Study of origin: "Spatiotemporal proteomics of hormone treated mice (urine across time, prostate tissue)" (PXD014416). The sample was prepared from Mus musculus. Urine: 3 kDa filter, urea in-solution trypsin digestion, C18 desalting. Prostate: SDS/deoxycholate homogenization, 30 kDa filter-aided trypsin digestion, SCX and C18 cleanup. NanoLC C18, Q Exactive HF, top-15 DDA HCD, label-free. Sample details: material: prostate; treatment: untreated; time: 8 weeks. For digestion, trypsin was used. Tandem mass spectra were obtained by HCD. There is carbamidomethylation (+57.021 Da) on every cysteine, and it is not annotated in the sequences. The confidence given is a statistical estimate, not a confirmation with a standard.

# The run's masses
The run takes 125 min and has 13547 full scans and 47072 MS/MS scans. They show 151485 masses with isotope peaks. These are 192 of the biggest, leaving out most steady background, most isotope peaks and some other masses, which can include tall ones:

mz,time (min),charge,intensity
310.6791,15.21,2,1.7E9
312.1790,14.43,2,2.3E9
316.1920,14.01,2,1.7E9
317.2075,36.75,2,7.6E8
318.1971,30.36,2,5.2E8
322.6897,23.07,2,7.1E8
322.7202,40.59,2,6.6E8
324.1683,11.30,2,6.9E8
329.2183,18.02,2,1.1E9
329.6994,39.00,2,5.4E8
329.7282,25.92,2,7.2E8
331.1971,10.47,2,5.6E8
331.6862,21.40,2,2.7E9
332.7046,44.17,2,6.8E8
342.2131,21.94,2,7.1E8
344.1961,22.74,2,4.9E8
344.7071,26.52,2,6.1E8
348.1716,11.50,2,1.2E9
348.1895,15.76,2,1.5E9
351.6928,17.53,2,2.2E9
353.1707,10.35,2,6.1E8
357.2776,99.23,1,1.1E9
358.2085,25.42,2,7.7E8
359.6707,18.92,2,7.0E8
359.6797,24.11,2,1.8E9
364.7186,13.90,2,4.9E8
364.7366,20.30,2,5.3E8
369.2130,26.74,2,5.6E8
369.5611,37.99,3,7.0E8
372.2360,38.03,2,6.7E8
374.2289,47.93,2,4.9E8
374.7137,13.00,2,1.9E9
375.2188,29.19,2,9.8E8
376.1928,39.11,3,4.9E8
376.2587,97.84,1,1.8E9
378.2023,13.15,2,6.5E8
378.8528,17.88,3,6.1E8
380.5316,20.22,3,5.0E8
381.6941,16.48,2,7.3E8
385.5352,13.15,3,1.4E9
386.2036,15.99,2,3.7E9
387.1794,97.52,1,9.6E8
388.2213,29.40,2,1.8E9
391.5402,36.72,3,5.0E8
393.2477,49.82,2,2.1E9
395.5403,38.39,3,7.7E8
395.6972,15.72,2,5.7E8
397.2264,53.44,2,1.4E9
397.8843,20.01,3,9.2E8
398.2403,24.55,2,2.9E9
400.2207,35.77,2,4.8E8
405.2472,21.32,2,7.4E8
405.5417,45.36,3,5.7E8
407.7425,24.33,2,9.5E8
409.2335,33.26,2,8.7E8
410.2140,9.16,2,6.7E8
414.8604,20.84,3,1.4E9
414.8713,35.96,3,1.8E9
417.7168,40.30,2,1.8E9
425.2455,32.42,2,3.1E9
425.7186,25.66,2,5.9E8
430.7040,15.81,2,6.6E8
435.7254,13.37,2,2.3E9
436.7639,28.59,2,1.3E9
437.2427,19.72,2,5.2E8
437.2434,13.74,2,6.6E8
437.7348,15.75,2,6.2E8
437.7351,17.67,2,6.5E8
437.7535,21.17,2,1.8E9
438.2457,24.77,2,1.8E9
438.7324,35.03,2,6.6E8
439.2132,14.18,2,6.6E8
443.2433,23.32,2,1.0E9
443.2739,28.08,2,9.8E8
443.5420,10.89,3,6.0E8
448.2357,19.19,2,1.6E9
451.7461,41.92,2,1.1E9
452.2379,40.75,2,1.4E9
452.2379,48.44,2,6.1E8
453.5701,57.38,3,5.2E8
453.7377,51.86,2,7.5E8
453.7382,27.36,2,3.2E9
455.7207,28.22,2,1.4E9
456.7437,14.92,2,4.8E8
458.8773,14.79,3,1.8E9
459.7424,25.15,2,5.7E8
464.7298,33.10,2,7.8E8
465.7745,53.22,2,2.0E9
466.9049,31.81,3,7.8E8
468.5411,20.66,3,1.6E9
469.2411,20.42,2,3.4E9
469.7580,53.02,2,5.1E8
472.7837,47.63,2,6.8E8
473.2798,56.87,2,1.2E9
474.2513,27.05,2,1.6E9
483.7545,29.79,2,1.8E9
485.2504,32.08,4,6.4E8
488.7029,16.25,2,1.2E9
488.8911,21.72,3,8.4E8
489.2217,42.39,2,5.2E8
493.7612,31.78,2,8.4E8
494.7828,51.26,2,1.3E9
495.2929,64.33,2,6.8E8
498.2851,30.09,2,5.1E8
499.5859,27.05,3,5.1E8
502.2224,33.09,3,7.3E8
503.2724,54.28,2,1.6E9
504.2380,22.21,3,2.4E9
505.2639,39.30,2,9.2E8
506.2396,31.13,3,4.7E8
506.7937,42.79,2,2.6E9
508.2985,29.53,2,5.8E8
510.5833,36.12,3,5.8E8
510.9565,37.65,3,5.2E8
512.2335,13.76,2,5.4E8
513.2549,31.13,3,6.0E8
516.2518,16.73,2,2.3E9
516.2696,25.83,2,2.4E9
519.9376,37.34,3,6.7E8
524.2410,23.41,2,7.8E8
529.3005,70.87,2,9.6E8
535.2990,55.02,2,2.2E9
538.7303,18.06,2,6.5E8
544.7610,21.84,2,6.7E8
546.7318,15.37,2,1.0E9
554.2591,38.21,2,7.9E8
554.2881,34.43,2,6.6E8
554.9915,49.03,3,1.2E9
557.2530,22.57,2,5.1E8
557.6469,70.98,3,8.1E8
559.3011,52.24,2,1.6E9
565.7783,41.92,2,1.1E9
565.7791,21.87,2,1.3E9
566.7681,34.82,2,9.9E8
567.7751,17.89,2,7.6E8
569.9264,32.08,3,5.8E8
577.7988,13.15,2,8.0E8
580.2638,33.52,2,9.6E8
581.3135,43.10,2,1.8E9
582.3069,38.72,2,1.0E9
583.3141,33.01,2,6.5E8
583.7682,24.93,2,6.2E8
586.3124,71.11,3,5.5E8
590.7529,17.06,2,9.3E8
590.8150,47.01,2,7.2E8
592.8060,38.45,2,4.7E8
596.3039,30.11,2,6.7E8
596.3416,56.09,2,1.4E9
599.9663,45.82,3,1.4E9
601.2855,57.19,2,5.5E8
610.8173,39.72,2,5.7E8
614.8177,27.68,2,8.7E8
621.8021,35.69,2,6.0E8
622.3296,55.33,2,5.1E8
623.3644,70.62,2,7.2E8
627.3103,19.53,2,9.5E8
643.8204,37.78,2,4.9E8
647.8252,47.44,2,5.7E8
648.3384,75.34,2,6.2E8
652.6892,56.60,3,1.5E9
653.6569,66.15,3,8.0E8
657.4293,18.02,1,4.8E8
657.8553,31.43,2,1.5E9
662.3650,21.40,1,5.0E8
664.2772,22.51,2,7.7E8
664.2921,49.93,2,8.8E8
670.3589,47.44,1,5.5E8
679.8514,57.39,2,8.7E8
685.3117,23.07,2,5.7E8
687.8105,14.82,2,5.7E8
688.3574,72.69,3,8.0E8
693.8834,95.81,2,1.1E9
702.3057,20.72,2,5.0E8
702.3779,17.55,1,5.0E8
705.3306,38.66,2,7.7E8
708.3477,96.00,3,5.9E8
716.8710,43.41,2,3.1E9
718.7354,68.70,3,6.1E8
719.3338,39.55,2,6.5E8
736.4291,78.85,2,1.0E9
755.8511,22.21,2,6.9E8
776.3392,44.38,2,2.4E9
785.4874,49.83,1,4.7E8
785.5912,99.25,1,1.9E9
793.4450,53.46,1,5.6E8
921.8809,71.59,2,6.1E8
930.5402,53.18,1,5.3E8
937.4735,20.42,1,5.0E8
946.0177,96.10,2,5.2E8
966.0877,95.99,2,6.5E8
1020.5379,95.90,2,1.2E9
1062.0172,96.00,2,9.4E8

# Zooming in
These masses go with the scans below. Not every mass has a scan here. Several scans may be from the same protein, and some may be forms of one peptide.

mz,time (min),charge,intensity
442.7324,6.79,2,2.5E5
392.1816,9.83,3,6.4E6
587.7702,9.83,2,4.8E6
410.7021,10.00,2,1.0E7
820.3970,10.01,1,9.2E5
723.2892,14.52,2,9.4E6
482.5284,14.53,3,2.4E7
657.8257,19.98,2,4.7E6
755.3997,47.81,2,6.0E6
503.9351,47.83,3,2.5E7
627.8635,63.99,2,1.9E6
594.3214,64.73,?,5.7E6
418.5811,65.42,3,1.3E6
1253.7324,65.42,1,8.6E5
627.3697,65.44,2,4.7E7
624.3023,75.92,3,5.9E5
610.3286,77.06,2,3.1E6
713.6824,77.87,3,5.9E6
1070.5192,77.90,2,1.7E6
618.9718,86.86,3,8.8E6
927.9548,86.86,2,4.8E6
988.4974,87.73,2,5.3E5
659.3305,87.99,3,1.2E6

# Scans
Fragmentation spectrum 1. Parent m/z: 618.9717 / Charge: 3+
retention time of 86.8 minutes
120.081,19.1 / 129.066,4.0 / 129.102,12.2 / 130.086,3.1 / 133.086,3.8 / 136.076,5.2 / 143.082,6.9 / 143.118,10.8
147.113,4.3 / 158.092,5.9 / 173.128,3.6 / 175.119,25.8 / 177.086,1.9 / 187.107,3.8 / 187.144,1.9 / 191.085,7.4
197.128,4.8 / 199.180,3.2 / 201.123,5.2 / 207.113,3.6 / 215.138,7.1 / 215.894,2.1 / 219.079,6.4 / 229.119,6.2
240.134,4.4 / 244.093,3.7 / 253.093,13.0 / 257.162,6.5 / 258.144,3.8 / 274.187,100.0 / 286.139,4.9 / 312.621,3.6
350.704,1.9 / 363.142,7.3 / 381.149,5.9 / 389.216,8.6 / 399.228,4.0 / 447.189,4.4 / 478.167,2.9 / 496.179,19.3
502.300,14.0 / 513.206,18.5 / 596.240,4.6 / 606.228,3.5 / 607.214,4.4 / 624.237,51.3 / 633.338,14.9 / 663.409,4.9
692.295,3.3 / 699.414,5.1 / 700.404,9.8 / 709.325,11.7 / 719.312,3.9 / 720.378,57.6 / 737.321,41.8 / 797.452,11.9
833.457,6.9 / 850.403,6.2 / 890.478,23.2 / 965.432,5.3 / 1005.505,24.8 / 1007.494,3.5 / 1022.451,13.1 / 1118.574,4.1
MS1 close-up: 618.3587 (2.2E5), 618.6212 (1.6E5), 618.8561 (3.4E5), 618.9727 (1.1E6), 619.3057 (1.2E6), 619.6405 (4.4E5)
Best candidate: HDQDQLLDGISMLDVR
Confidence in the match: almost certain
Competing matches: -
Fragment annotation:
y1 175.119
y2 274.187
y3 389.216
y4 502.300
y5 633.338
y6 720.378
y7 833.457
y8 890.478
y9 1005.505
y10 1118.574
b2 253.093
b3 381.149
b4 496.179
b5 624.237
b5(2+) 312.621
b6 737.321
b7 850.403
b8 965.432
b9 1022.451
y1-NH3 158.092
y2-NH3 257.162
b3-H2O 363.142
b4-H2O 478.167
b5-H2O 606.228
b5-NH3 607.214
b6-H2O 719.312
a5 596.240
a6 709.325
int IS-CO 173.128
int SM-CO 191.085
int IS 201.123
int SM 219.079
int LD 229.119
int GIS-H2O 240.134
int DQ 244.093
int GIS 258.144
int LDG 286.139
int SMLD 447.189

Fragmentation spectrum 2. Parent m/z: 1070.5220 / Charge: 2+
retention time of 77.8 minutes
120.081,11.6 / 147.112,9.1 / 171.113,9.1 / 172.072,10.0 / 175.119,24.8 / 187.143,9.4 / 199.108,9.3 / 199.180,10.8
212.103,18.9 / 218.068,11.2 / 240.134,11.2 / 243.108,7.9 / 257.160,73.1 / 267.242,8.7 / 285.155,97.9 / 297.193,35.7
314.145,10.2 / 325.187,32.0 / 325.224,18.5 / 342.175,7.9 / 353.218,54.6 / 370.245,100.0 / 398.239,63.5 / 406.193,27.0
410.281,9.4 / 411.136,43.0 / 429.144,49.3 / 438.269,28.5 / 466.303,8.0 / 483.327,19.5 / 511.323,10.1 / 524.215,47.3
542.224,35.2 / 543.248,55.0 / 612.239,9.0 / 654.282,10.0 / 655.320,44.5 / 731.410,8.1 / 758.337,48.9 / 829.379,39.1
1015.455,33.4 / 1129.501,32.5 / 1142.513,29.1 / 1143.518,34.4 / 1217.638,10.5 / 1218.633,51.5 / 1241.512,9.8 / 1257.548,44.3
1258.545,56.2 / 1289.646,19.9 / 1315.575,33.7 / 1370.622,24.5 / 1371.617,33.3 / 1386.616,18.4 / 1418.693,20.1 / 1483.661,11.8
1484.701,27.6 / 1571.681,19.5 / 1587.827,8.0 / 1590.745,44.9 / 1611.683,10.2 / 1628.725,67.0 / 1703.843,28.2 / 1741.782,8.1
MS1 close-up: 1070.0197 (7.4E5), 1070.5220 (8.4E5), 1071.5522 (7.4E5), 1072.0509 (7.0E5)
Best candidate: GGGLLIGGQAWNWASQHGSDK at M+1
Confidence in the match: almost certain
Competing matches: -
Fragment annotation:
y1 147.112
y4 406.193
y5 543.248
y7 758.337
y8 829.379
y9 1015.455
y10 1129.501
y11 1315.575
y12 1386.616
y14 1571.681
y15 1628.725
b3 172.072
b4 285.155
b5 398.239
b6 511.323
y6-NH3 654.282
y15-NH3 1611.683
a4 257.160
a5 370.245
a6 483.327
int GGQ 243.108
int GGQA 314.145

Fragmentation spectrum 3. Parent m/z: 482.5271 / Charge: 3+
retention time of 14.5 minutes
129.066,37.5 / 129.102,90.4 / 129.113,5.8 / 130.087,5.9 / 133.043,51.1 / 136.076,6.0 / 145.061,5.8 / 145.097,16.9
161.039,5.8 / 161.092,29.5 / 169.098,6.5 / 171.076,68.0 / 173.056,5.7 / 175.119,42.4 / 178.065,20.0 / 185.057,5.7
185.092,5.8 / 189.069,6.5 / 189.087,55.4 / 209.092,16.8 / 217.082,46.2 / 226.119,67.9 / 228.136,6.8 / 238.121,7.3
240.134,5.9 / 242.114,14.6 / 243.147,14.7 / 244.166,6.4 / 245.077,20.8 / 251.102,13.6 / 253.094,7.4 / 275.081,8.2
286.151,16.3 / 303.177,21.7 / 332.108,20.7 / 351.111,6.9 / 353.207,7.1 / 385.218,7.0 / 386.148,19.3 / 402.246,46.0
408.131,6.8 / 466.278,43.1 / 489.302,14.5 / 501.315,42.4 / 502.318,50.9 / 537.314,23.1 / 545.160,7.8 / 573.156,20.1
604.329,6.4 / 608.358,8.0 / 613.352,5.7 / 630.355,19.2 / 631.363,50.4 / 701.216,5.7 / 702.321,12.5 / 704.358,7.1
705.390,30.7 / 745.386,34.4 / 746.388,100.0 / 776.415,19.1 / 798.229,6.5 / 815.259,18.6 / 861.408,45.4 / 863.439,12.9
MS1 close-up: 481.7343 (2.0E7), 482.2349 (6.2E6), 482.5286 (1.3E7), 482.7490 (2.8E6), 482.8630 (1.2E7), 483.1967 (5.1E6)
Best candidate: CCDHQNLCNKP
Confidence in the match: highly likely
Competing matches: -
Fragment annotation:
y2 244.166
b4 573.156
b5 701.216
b5(2+) 351.111
b6 815.259
b6(2+) 408.131
b6-NH3 798.229
a1 133.043
a4 545.160
Probable co-eluting peptide: TDDEVVQR/2 at m/z 481.23, with y1 175.119, b2 217.082, y2 303.177, b3 332.108, y3 402.246, y4 501.315, y5 630.355, y6 745.386

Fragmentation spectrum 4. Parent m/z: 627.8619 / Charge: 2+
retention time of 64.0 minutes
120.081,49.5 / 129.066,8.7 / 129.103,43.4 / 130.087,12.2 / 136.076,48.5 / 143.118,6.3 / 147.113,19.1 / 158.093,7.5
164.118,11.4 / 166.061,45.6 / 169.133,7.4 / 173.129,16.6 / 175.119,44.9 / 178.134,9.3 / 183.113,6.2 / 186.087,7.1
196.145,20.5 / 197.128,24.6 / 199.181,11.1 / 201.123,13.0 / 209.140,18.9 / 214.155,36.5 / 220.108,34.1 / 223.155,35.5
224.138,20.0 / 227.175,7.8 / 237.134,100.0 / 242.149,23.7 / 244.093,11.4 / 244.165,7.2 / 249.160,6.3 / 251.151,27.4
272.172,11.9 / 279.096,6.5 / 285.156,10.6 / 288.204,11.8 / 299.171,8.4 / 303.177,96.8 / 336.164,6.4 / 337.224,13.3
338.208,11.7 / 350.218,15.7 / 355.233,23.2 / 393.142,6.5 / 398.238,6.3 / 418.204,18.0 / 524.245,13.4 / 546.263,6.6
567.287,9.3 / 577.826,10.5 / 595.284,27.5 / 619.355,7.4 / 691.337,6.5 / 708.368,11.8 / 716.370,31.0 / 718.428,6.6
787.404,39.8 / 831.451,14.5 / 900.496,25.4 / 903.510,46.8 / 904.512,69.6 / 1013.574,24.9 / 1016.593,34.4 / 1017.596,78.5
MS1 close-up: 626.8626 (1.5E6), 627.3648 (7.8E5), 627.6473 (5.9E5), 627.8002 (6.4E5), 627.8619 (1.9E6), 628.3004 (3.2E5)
Best candidate: QLLLAGLQN(+0.98)AGR
Confidence in the match: almost certain
Competing matches: -
Fragment annotation:
y1 175.119
y3 303.177
y4 418.204
y5 546.263
y7 716.370
y8 787.404
y9 900.496
y10 1013.574
b2 242.149
b3 355.233
y1-NH3 158.093
b2-H2O 224.138
b3-H2O 337.224
b3-NH3 338.208
a2 214.155
parent-NH3(2+) 619.355
int N(+0.98)AG 244.093
int GLQ 299.171

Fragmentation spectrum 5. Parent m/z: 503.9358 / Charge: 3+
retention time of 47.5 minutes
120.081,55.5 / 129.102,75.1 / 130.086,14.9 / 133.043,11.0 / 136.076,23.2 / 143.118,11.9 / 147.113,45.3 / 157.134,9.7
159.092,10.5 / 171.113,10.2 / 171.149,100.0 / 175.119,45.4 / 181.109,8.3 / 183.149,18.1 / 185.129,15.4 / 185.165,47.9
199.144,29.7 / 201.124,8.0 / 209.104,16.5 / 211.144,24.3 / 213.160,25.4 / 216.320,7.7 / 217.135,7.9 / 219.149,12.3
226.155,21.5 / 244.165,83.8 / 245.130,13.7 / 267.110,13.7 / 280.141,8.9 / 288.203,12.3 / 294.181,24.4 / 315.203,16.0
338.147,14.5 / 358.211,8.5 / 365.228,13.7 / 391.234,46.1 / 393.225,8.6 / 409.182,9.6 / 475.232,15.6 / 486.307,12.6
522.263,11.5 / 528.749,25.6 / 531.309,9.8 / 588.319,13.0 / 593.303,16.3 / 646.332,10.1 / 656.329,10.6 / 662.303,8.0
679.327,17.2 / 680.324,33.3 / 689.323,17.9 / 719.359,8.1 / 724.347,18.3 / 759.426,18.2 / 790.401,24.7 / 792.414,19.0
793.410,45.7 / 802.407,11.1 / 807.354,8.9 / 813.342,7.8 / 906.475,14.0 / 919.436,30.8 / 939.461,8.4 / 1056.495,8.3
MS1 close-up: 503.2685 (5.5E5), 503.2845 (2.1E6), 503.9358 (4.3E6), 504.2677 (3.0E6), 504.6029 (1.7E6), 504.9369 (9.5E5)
Best candidate: VVLAAHEAMLCAPK
Confidence in the match: almost certain
Competing matches: -
Fragment annotation:
y1 147.113
y2 244.165
y3 315.203
y4 475.232
y5 588.319
y6 719.359
y7 790.401
y8 919.436
y9 1056.495
y9(2+) 528.749
y12(2+) 656.329
b2 199.144
y1-H2O 129.102
y1-NH3 130.086
y2-H2O 226.155
a2 171.149
int AAH 280.141
int AHE 338.147
int LAAH 393.225
int AAHE 409.182
imm(C(cam)) 133.043

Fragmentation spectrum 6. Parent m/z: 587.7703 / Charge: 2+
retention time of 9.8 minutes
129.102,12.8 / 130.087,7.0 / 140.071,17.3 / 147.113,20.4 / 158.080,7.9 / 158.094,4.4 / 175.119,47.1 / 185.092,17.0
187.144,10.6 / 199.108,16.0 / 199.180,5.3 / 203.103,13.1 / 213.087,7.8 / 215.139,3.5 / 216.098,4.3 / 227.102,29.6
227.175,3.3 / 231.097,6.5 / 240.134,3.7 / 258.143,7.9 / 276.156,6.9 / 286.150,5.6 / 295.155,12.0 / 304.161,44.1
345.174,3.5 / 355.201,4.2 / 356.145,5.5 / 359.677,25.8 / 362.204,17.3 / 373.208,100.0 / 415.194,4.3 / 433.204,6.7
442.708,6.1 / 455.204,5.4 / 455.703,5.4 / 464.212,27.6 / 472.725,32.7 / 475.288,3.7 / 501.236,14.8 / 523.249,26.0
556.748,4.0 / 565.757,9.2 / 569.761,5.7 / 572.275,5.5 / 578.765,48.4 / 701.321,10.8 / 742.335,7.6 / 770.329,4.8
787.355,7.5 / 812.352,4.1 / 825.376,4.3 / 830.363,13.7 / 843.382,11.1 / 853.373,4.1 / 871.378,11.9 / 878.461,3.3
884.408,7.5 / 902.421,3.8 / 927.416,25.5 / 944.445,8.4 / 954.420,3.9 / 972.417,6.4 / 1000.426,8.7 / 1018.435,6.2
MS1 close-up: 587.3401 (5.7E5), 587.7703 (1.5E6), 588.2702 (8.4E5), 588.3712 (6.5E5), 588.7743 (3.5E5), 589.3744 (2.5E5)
Best candidate: ETPEEREER
Confidence in the match: almost certain
Competing matches: -
Fragment annotation:
y1 175.119
y2 304.161
y3 433.204
y4(2+) 295.155
y5(2+) 359.677
y7 944.445
y7(2+) 472.725
y8(2+) 523.249
b2 231.097
b6 742.335
b7 871.378
b8 1000.426
y1-NH3 158.094
y2-H2O 286.150
y3-H2O 415.194
y4-NH3 572.275
y5-NH3 701.321
y6-NH3 830.363
y7-NH3 927.416
y7-NH3(2+) 464.212
b2-H2O 213.087
b7-H2O 853.373
a2 203.103
a7 843.382
parent-H2O(2+) 578.765
int TP 199.108
int PE 227.102
int PEE 356.145
int PEEREE 770.329

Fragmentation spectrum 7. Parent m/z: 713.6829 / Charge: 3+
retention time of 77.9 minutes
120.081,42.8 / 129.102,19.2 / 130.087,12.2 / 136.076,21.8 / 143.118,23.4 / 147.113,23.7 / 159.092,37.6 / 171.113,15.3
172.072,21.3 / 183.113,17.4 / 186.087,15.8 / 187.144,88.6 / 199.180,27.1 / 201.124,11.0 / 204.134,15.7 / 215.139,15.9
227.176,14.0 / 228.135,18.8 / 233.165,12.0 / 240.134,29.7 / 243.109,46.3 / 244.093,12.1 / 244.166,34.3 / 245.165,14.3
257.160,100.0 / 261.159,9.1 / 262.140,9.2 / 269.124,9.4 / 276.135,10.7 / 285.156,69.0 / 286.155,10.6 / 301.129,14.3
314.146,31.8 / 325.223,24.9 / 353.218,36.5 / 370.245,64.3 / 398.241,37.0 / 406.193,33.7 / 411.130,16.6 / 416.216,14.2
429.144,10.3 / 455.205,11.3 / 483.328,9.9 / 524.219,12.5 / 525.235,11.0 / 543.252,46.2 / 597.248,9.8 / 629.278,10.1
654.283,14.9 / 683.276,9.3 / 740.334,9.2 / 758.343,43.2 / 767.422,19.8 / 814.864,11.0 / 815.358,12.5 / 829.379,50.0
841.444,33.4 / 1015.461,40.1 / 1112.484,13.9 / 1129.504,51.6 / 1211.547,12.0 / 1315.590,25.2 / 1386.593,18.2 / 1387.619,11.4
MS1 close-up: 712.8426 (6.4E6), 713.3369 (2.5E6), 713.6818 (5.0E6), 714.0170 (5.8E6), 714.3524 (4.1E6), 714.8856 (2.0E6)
Best candidate: GGGLLIGGQAWNWASQHGSDK
Confidence in the match: almost certain
Competing matches: -
Fragment annotation:
y1 147.113
y2 262.140
y4 406.193
y5 543.252
y7 758.343
y8 829.379
y9 1015.461
y10 1129.504
y11 1315.590
y15(2+) 814.864
b3 172.072
b4 285.156
b5 398.241
y1-H2O 129.102
y1-NH3 130.087
y6-NH3 654.283
y7-H2O 740.334
y10-NH3 1112.484
a4 257.160
a5 370.245
int GGL 228.135
int GGQ 243.109
int GGQA 314.146
imm(W) 159.092

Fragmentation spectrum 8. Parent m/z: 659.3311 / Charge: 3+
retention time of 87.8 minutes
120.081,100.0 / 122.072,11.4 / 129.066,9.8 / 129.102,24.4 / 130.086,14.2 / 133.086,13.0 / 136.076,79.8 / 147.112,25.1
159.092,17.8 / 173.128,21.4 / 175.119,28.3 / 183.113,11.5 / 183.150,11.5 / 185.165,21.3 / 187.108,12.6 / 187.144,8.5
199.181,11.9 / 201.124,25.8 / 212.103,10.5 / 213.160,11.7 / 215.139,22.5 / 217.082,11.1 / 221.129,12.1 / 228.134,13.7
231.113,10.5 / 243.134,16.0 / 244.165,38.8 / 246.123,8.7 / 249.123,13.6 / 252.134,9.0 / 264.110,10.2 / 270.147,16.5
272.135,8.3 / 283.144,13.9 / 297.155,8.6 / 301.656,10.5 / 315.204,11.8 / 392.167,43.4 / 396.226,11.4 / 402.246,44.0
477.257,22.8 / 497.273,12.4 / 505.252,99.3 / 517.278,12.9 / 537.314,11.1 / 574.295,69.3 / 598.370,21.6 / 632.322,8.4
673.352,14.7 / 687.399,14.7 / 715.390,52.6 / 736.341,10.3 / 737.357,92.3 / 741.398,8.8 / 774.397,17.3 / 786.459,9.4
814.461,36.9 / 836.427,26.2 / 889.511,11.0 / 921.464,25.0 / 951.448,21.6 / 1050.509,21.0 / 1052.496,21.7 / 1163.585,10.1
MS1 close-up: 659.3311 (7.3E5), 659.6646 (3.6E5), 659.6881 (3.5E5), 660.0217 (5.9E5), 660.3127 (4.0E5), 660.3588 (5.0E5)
Best candidate: VTSVAGVYFTDVYGDINR
Confidence in the match: almost certain
Competing matches: -
Fragment annotation:
y1 175.119
y3 402.246
y4 517.278
y5 574.295
y6 737.357
y7 836.427
y8 951.448
y9 1052.496
b2 201.124
y2-NH3 272.135
b2-H2O 183.113
b3-H2O 270.147
b6-H2O 497.273
a2 173.128
int AG 129.066
int SV 187.108
int TD 217.082
int FT-CO 221.129
int IN 228.134
int FT-H2O 231.113
int FT 249.123
imm(F) 120.081
imm(Y) 136.076

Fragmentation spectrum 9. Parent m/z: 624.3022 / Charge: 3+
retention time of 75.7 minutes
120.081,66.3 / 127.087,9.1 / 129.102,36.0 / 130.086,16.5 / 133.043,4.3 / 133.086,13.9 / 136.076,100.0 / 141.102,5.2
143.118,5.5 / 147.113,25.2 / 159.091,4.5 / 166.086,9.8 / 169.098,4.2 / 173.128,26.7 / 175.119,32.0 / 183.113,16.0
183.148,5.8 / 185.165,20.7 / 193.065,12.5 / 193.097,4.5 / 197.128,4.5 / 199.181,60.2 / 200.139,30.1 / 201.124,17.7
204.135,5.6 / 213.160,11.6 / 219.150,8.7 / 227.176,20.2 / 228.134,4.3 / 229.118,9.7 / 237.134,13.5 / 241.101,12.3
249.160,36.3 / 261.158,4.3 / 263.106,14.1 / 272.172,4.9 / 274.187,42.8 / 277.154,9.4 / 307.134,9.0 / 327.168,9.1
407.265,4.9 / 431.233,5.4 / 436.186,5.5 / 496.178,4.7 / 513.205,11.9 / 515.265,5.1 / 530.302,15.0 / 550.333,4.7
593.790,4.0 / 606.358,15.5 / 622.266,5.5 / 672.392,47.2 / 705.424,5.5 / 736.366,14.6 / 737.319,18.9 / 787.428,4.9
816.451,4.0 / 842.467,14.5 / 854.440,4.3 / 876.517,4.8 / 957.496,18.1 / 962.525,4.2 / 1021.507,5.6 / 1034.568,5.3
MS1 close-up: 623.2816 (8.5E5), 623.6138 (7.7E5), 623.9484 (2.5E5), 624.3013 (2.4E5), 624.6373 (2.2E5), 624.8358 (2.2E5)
Compared with scan 1, the neutral mass is about 15.99 Da heavier. Recurring here: scan 1's b4, b6, y1 and y2. Moved by the same mass: that scan's y6 to 736.366, y9 to 1021.507.
Best candidate: HDQDQLLDGISM(+15.99)LDVR
Confidence in the match: highly likely
Competing matches: -
Fragment annotation:
y1 175.119
y2 274.187
y6 736.366
y9 1021.507
b4 496.178
b6 737.319
y9-CH4SO 957.496

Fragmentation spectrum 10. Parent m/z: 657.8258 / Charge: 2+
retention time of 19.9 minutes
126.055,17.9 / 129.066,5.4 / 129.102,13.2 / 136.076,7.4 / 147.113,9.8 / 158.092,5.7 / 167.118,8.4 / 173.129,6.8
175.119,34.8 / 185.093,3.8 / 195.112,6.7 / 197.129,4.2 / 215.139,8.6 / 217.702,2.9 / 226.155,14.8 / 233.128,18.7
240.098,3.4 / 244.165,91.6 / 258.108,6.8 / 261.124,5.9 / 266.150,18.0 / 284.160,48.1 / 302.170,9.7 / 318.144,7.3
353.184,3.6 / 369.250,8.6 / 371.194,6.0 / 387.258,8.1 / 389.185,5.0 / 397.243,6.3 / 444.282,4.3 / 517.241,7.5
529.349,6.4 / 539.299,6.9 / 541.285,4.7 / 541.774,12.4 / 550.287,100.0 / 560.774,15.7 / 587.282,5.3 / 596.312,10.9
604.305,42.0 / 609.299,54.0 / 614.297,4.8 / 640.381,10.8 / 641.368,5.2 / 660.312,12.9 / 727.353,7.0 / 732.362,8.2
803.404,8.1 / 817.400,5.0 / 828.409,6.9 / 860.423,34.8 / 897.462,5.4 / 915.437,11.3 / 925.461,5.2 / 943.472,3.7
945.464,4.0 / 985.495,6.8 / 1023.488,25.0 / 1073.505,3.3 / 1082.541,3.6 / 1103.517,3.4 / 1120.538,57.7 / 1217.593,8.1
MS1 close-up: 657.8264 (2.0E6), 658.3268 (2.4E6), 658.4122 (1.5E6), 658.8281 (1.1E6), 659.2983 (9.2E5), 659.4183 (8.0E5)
Best candidate: PPPYGAQPSSSAR
Confidence in the match: almost certain
Competing matches: -
Fragment annotation:
y1 175.119
y6 604.305
y7 732.362
y8 803.404
y9 860.423
y10 1023.488
y11 1120.538
y11(2+) 560.774
y12 1217.593
y12(2+) 609.299
b2 195.112
y1-NH3 158.092
y6-NH3 587.282
y11-NH3 1103.517
a2 167.118
int PYG 318.144
int PYGA 389.185
int PYGAQ 517.241
int PPYGAQ 614.297
imm(Y) 136.076

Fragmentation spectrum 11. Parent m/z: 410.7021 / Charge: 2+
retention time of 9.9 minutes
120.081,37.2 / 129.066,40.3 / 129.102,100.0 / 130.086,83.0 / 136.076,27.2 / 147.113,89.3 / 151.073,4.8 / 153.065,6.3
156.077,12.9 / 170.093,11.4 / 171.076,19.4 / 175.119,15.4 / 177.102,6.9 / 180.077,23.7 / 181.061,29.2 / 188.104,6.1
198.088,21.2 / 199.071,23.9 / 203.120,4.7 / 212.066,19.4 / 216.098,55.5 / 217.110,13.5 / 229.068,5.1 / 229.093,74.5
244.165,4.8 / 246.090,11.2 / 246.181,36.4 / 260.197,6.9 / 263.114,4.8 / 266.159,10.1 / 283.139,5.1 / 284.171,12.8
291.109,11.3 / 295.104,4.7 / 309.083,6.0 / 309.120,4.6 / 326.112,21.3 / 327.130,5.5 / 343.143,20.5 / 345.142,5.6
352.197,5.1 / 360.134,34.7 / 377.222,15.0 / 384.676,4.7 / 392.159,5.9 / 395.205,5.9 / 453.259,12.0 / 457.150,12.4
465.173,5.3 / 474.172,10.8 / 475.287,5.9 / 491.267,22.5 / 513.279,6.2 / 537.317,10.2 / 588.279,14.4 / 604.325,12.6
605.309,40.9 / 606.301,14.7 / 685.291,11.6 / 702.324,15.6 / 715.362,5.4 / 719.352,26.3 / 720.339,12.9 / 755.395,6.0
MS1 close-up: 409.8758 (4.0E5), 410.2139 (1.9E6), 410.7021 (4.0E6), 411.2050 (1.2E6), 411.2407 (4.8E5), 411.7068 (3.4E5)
Best candidate: TNNNMVK
Confidence in the match: almost certain
Competing matches: -
Fragment annotation:
y1 147.113
y2 246.181
y3 377.222
y4 491.267
y5 605.309
y6 719.352
b2 216.098
y1-H2O 129.102
y1-NH3 130.086
y5-NH3 588.279
y6-NH3 702.324
b2-H2O 198.088
b2-NH3 199.071
a2 188.104
int NNM 360.134

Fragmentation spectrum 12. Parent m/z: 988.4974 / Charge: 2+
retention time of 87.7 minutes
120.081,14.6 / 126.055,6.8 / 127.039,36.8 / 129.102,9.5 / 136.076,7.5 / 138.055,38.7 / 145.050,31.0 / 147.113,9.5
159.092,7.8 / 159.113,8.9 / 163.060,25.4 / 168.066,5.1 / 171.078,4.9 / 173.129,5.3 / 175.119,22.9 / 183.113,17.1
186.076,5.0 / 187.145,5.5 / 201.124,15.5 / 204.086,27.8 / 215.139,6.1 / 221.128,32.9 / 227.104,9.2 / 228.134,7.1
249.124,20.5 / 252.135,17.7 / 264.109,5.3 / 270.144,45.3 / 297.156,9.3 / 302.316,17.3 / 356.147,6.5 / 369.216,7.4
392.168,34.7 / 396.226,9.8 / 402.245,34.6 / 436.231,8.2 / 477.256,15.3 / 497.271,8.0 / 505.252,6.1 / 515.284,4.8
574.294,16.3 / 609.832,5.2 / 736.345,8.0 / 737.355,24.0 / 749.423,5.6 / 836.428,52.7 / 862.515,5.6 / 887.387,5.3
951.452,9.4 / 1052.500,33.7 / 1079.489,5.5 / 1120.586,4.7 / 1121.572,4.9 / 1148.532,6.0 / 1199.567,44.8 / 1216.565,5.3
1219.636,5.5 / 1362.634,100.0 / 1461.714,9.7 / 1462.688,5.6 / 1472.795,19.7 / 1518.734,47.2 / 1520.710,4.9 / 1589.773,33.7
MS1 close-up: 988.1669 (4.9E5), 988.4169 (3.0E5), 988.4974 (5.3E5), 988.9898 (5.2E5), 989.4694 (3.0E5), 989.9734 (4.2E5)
Same neutral mass as scan 8, in a different charge state and at about the same time. The peaks in common include that scan's b2, y1, y3, y5, y6, y7, y8 and y9.
Best candidate: VTSVAGVYFTDVYGDINR
Confidence in the match: highly likely
Competing matches: -
Fragment annotation:
y1 175.119
y3 402.245
y5 574.294
y6 737.355
y7 836.428
y8 951.452
y9 1052.500
y10 1199.567
y11 1362.634
y12 1461.714
y13 1518.734
y14 1589.773
b2 201.124
b6 515.284
b2-H2O 183.113
b3-H2O 270.144
b4-H2O 369.216
b6-H2O 497.271
a2 173.129
int FT-CO 221.128
int IN 228.134
int FT 249.124
imm(F) 120.081
imm(Y) 136.076

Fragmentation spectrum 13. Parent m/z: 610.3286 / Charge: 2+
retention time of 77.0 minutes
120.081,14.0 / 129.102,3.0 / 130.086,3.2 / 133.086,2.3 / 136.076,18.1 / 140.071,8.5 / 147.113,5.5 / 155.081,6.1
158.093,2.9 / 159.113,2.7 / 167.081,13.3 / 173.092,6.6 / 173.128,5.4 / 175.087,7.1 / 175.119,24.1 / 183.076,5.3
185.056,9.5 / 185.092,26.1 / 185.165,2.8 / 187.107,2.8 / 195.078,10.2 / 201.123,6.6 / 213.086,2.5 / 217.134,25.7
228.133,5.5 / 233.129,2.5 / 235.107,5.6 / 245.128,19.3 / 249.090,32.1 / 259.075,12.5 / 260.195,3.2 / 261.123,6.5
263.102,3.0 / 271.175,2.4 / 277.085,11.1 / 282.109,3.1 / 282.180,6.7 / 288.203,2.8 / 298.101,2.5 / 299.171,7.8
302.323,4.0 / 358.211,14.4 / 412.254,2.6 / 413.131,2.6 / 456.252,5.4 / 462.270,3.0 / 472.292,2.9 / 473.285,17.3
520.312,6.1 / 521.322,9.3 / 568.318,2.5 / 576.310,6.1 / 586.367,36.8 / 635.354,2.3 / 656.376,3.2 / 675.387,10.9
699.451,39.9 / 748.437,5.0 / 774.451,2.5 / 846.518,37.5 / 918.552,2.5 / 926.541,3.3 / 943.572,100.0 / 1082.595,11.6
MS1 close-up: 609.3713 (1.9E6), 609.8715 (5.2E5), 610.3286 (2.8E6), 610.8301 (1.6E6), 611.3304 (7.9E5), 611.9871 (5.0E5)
Best candidate: M(+15.99)EPFLLNAIR
Confidence in the match: almost certain
Competing matches: -
Fragment annotation:
y1 175.119
y2 288.203
y4 473.285
y5 586.367
y6 699.451
y7 846.518
y8 943.572
y8(2+) 472.292
b2 277.085
y1-NH3 158.093
y2-NH3 271.175
y4-NH3 456.252
y8-NH3 926.541
b2-CH4SO 213.086
b2-H2O 259.075
a2 249.090
int PF-CO 217.134
int LN 228.133
int PF 245.128
int LNA 299.171
int PFL 358.211
int LLNA 412.254
int PFLLNA 656.376
imm(F) 120.081

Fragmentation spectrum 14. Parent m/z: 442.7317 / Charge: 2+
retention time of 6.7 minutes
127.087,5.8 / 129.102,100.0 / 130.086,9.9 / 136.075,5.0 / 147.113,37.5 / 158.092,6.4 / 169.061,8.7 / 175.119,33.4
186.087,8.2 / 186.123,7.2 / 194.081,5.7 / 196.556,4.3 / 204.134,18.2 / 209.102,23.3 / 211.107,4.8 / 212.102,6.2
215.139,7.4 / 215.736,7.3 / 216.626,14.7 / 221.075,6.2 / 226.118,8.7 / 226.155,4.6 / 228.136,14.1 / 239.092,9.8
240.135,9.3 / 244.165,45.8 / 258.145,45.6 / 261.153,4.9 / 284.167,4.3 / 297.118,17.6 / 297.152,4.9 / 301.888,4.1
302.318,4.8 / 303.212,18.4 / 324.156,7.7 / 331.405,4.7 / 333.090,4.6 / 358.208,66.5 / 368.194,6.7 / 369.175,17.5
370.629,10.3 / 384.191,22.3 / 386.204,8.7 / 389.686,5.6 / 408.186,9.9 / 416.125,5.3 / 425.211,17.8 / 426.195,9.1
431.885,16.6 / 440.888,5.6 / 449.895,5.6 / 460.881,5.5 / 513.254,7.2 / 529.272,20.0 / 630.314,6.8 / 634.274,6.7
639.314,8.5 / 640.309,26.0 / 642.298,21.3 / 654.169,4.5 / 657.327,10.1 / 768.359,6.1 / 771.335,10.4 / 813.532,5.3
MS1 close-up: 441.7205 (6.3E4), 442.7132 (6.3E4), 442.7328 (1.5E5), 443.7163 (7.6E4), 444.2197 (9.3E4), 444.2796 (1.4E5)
Best candidate: VQQGNPGGK
Confidence in the match: almost certain
Competing matches: -
Fragment annotation:
y1 147.113
y2 204.134
y3 261.153
y4 358.208
y6 529.272
y7 657.327
b2 228.136
y1-H2O 129.102
y1-NH3 130.086
y2-H2O 186.123
y7-NH3 640.309
y8-NH3 768.359
b2-NH3 211.107
int PGG 212.102

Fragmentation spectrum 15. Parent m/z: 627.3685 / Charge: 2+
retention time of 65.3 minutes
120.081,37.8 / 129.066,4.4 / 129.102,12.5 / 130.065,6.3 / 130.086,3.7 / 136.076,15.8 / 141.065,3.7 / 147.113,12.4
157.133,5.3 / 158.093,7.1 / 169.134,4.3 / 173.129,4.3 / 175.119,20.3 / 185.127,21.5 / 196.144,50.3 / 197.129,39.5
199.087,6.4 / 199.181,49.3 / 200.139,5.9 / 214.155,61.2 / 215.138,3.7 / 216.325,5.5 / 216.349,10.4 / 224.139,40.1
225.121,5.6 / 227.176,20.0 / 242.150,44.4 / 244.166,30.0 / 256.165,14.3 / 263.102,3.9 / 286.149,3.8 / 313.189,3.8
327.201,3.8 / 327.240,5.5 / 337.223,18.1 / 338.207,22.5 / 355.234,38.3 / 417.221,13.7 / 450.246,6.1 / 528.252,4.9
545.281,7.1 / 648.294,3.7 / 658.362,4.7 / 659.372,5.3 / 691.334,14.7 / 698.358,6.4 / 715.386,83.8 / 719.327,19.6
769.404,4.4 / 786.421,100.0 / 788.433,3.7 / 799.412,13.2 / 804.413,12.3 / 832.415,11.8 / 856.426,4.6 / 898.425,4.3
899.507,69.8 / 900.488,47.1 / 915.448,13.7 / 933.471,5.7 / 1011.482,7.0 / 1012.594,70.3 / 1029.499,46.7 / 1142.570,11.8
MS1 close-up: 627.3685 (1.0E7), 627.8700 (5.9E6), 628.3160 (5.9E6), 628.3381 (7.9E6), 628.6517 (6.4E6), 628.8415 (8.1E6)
Compared with scan 4, the neutral mass is about 0.99 Da lighter. Shared peaks include scan 4's b2, b3 and y1. Shifted by that mass: that scan's y4 to 417.221, y5 to 545.281, y7 to 715.386, y8 to 786.421, y9 to 899.507.
Best candidate: QLLLAGLQNAGR
Confidence in the match: almost certain
Competing matches: -
Fragment annotation:
y1 175.119
y4 417.221
y5 545.281
y6 658.362
y7 715.386
y8 786.421
y9 899.507
y10 1012.594
b2 242.150
b3 355.234
y1-NH3 158.093
y3-NH3 286.149
y5-NH3 528.252
y7-NH3 698.358
y8-NH3 769.404
b2-H2O 224.139
b2-NH3 225.121
b3-H2O 337.223
b3-NH3 338.207
a2 214.155
a3 327.240
int AG 129.066
int LA-CO 157.133
int LA 185.127
int LL-CO 199.181
int LL 227.176

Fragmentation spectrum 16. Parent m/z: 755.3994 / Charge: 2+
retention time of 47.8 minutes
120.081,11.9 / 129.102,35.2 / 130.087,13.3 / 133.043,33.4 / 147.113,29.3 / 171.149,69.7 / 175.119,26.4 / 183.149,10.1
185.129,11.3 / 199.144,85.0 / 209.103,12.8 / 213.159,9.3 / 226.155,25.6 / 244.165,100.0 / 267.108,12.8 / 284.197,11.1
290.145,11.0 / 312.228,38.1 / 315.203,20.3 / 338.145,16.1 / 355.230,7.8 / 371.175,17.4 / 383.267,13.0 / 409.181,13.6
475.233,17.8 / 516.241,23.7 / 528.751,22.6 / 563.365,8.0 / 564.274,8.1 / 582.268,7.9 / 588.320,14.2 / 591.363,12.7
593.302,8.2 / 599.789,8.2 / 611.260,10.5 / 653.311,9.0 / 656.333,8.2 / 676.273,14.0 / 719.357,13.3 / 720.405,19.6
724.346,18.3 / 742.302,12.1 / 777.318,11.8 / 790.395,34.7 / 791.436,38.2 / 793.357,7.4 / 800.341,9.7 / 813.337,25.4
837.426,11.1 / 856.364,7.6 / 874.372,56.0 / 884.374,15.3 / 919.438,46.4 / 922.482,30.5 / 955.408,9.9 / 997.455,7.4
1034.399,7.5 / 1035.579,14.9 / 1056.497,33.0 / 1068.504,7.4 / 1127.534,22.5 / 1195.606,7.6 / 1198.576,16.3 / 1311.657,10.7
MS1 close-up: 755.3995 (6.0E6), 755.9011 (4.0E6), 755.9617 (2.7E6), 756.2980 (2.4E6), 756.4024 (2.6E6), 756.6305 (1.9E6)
Same neutral mass as scan 5, in a different charge state and at about the same time. Shared peaks include scan 5's y4, y5, y6, y7, y8, y9, y9(2+) and y12(2+).
Best candidate: VVLAAHEAMLCAPK
Confidence in the match: almost certain
Competing matches: -
Fragment annotation:
y1 147.113
y2 244.165
y3 315.203
y4 475.233
y5 588.320
y6 719.357
y7 790.395
y8 919.438
y9 1056.497
y9(2+) 528.751
y10 1127.534
y10(2+) 564.274
y11 1198.576
y11(2+) 599.789
y12 1311.657
y12(2+) 656.333
b2 199.144
b3 312.228
b4 383.267
b6 591.363
b7 720.405
b8 791.436
b9 922.482
b11 1195.606
y1-H2O 129.102
y1-NH3 130.087
y2-H2O 226.155
a2 171.149
a6 563.365
int LA 185.129
int AH 209.103
int VL 213.159
int HE 267.108
int VLA 284.197
int AHE 338.145
int AAHE 409.181
imm(C(cam)) 133.043

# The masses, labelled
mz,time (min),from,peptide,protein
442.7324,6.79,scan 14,VQQGNPGGK,Lpp
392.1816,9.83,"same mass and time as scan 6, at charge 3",ETPEEREER,gag-pro-pol
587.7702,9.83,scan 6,ETPEEREER,gag-pro-pol
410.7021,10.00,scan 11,TNNNMVK,Pate14
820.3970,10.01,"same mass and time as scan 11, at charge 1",TNNNMVK,Pate14
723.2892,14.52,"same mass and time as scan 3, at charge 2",CCDHQNLCNKP,Pate14
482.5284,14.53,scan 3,CCDHQNLCNKP,Pate14
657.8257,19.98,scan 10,PPPYGAQPSSSAR,gag-pro-pol
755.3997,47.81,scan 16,VVLAAHEAMLCAPK,Tcaf2
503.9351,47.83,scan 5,VVLAAHEAMLCAPK,Tcaf2
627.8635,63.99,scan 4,QLLLAGLQN(+0.98)AGR,gag-pro-pol
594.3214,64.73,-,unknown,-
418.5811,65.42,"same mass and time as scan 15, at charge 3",QLLLAGLQNAGR,gag-pro-pol
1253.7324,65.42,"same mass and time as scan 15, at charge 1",QLLLAGLQNAGR,gag-pro-pol
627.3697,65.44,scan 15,QLLLAGLQNAGR,gag-pro-pol
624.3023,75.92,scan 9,HDQDQLLDGISM(+15.99)LDVR,Tcaf2
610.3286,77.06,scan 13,M(+15.99)EPFLLNAIR,Tcaf2
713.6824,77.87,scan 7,GGGLLIGGQAWNWASQHGSDK,Tcaf2
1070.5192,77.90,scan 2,GGGLLIGGQAWNWASQHGSDK at M+1,Tcaf2
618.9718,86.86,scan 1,HDQDQLLDGISMLDVR,Tcaf2
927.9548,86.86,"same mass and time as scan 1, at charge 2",HDQDQLLDGISMLDVR,Tcaf2
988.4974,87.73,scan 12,VTSVAGVYFTDVYGDINR,Tcaf2
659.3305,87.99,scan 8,VTSVAGVYFTDVYGDINR,Tcaf2

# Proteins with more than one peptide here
- Scans 1, 2, 5, 7, 8, 9, 12, 13 and 16: 5 peptides of TRPM8 channel-associated factor 2 (Tcaf2, Q921K8). These scans cover residues 146-166, 176-193, 215-230 and 269-292 of its 919 residues.
- Scans 3 and 11: 2 peptides of Prostate and testis expressed protein 14 (Pate14, Q3UN54). These scans cover residues 79-85 and 89-99 of its 99 residues.
- Scans 4, 6, 10 and 15: 3 peptides of Gag-Pol polyprotein (gag-pro-pol, G4V4Z1). These scans cover residues 161-173, 333-344 and 433-441 of its 1737 residues.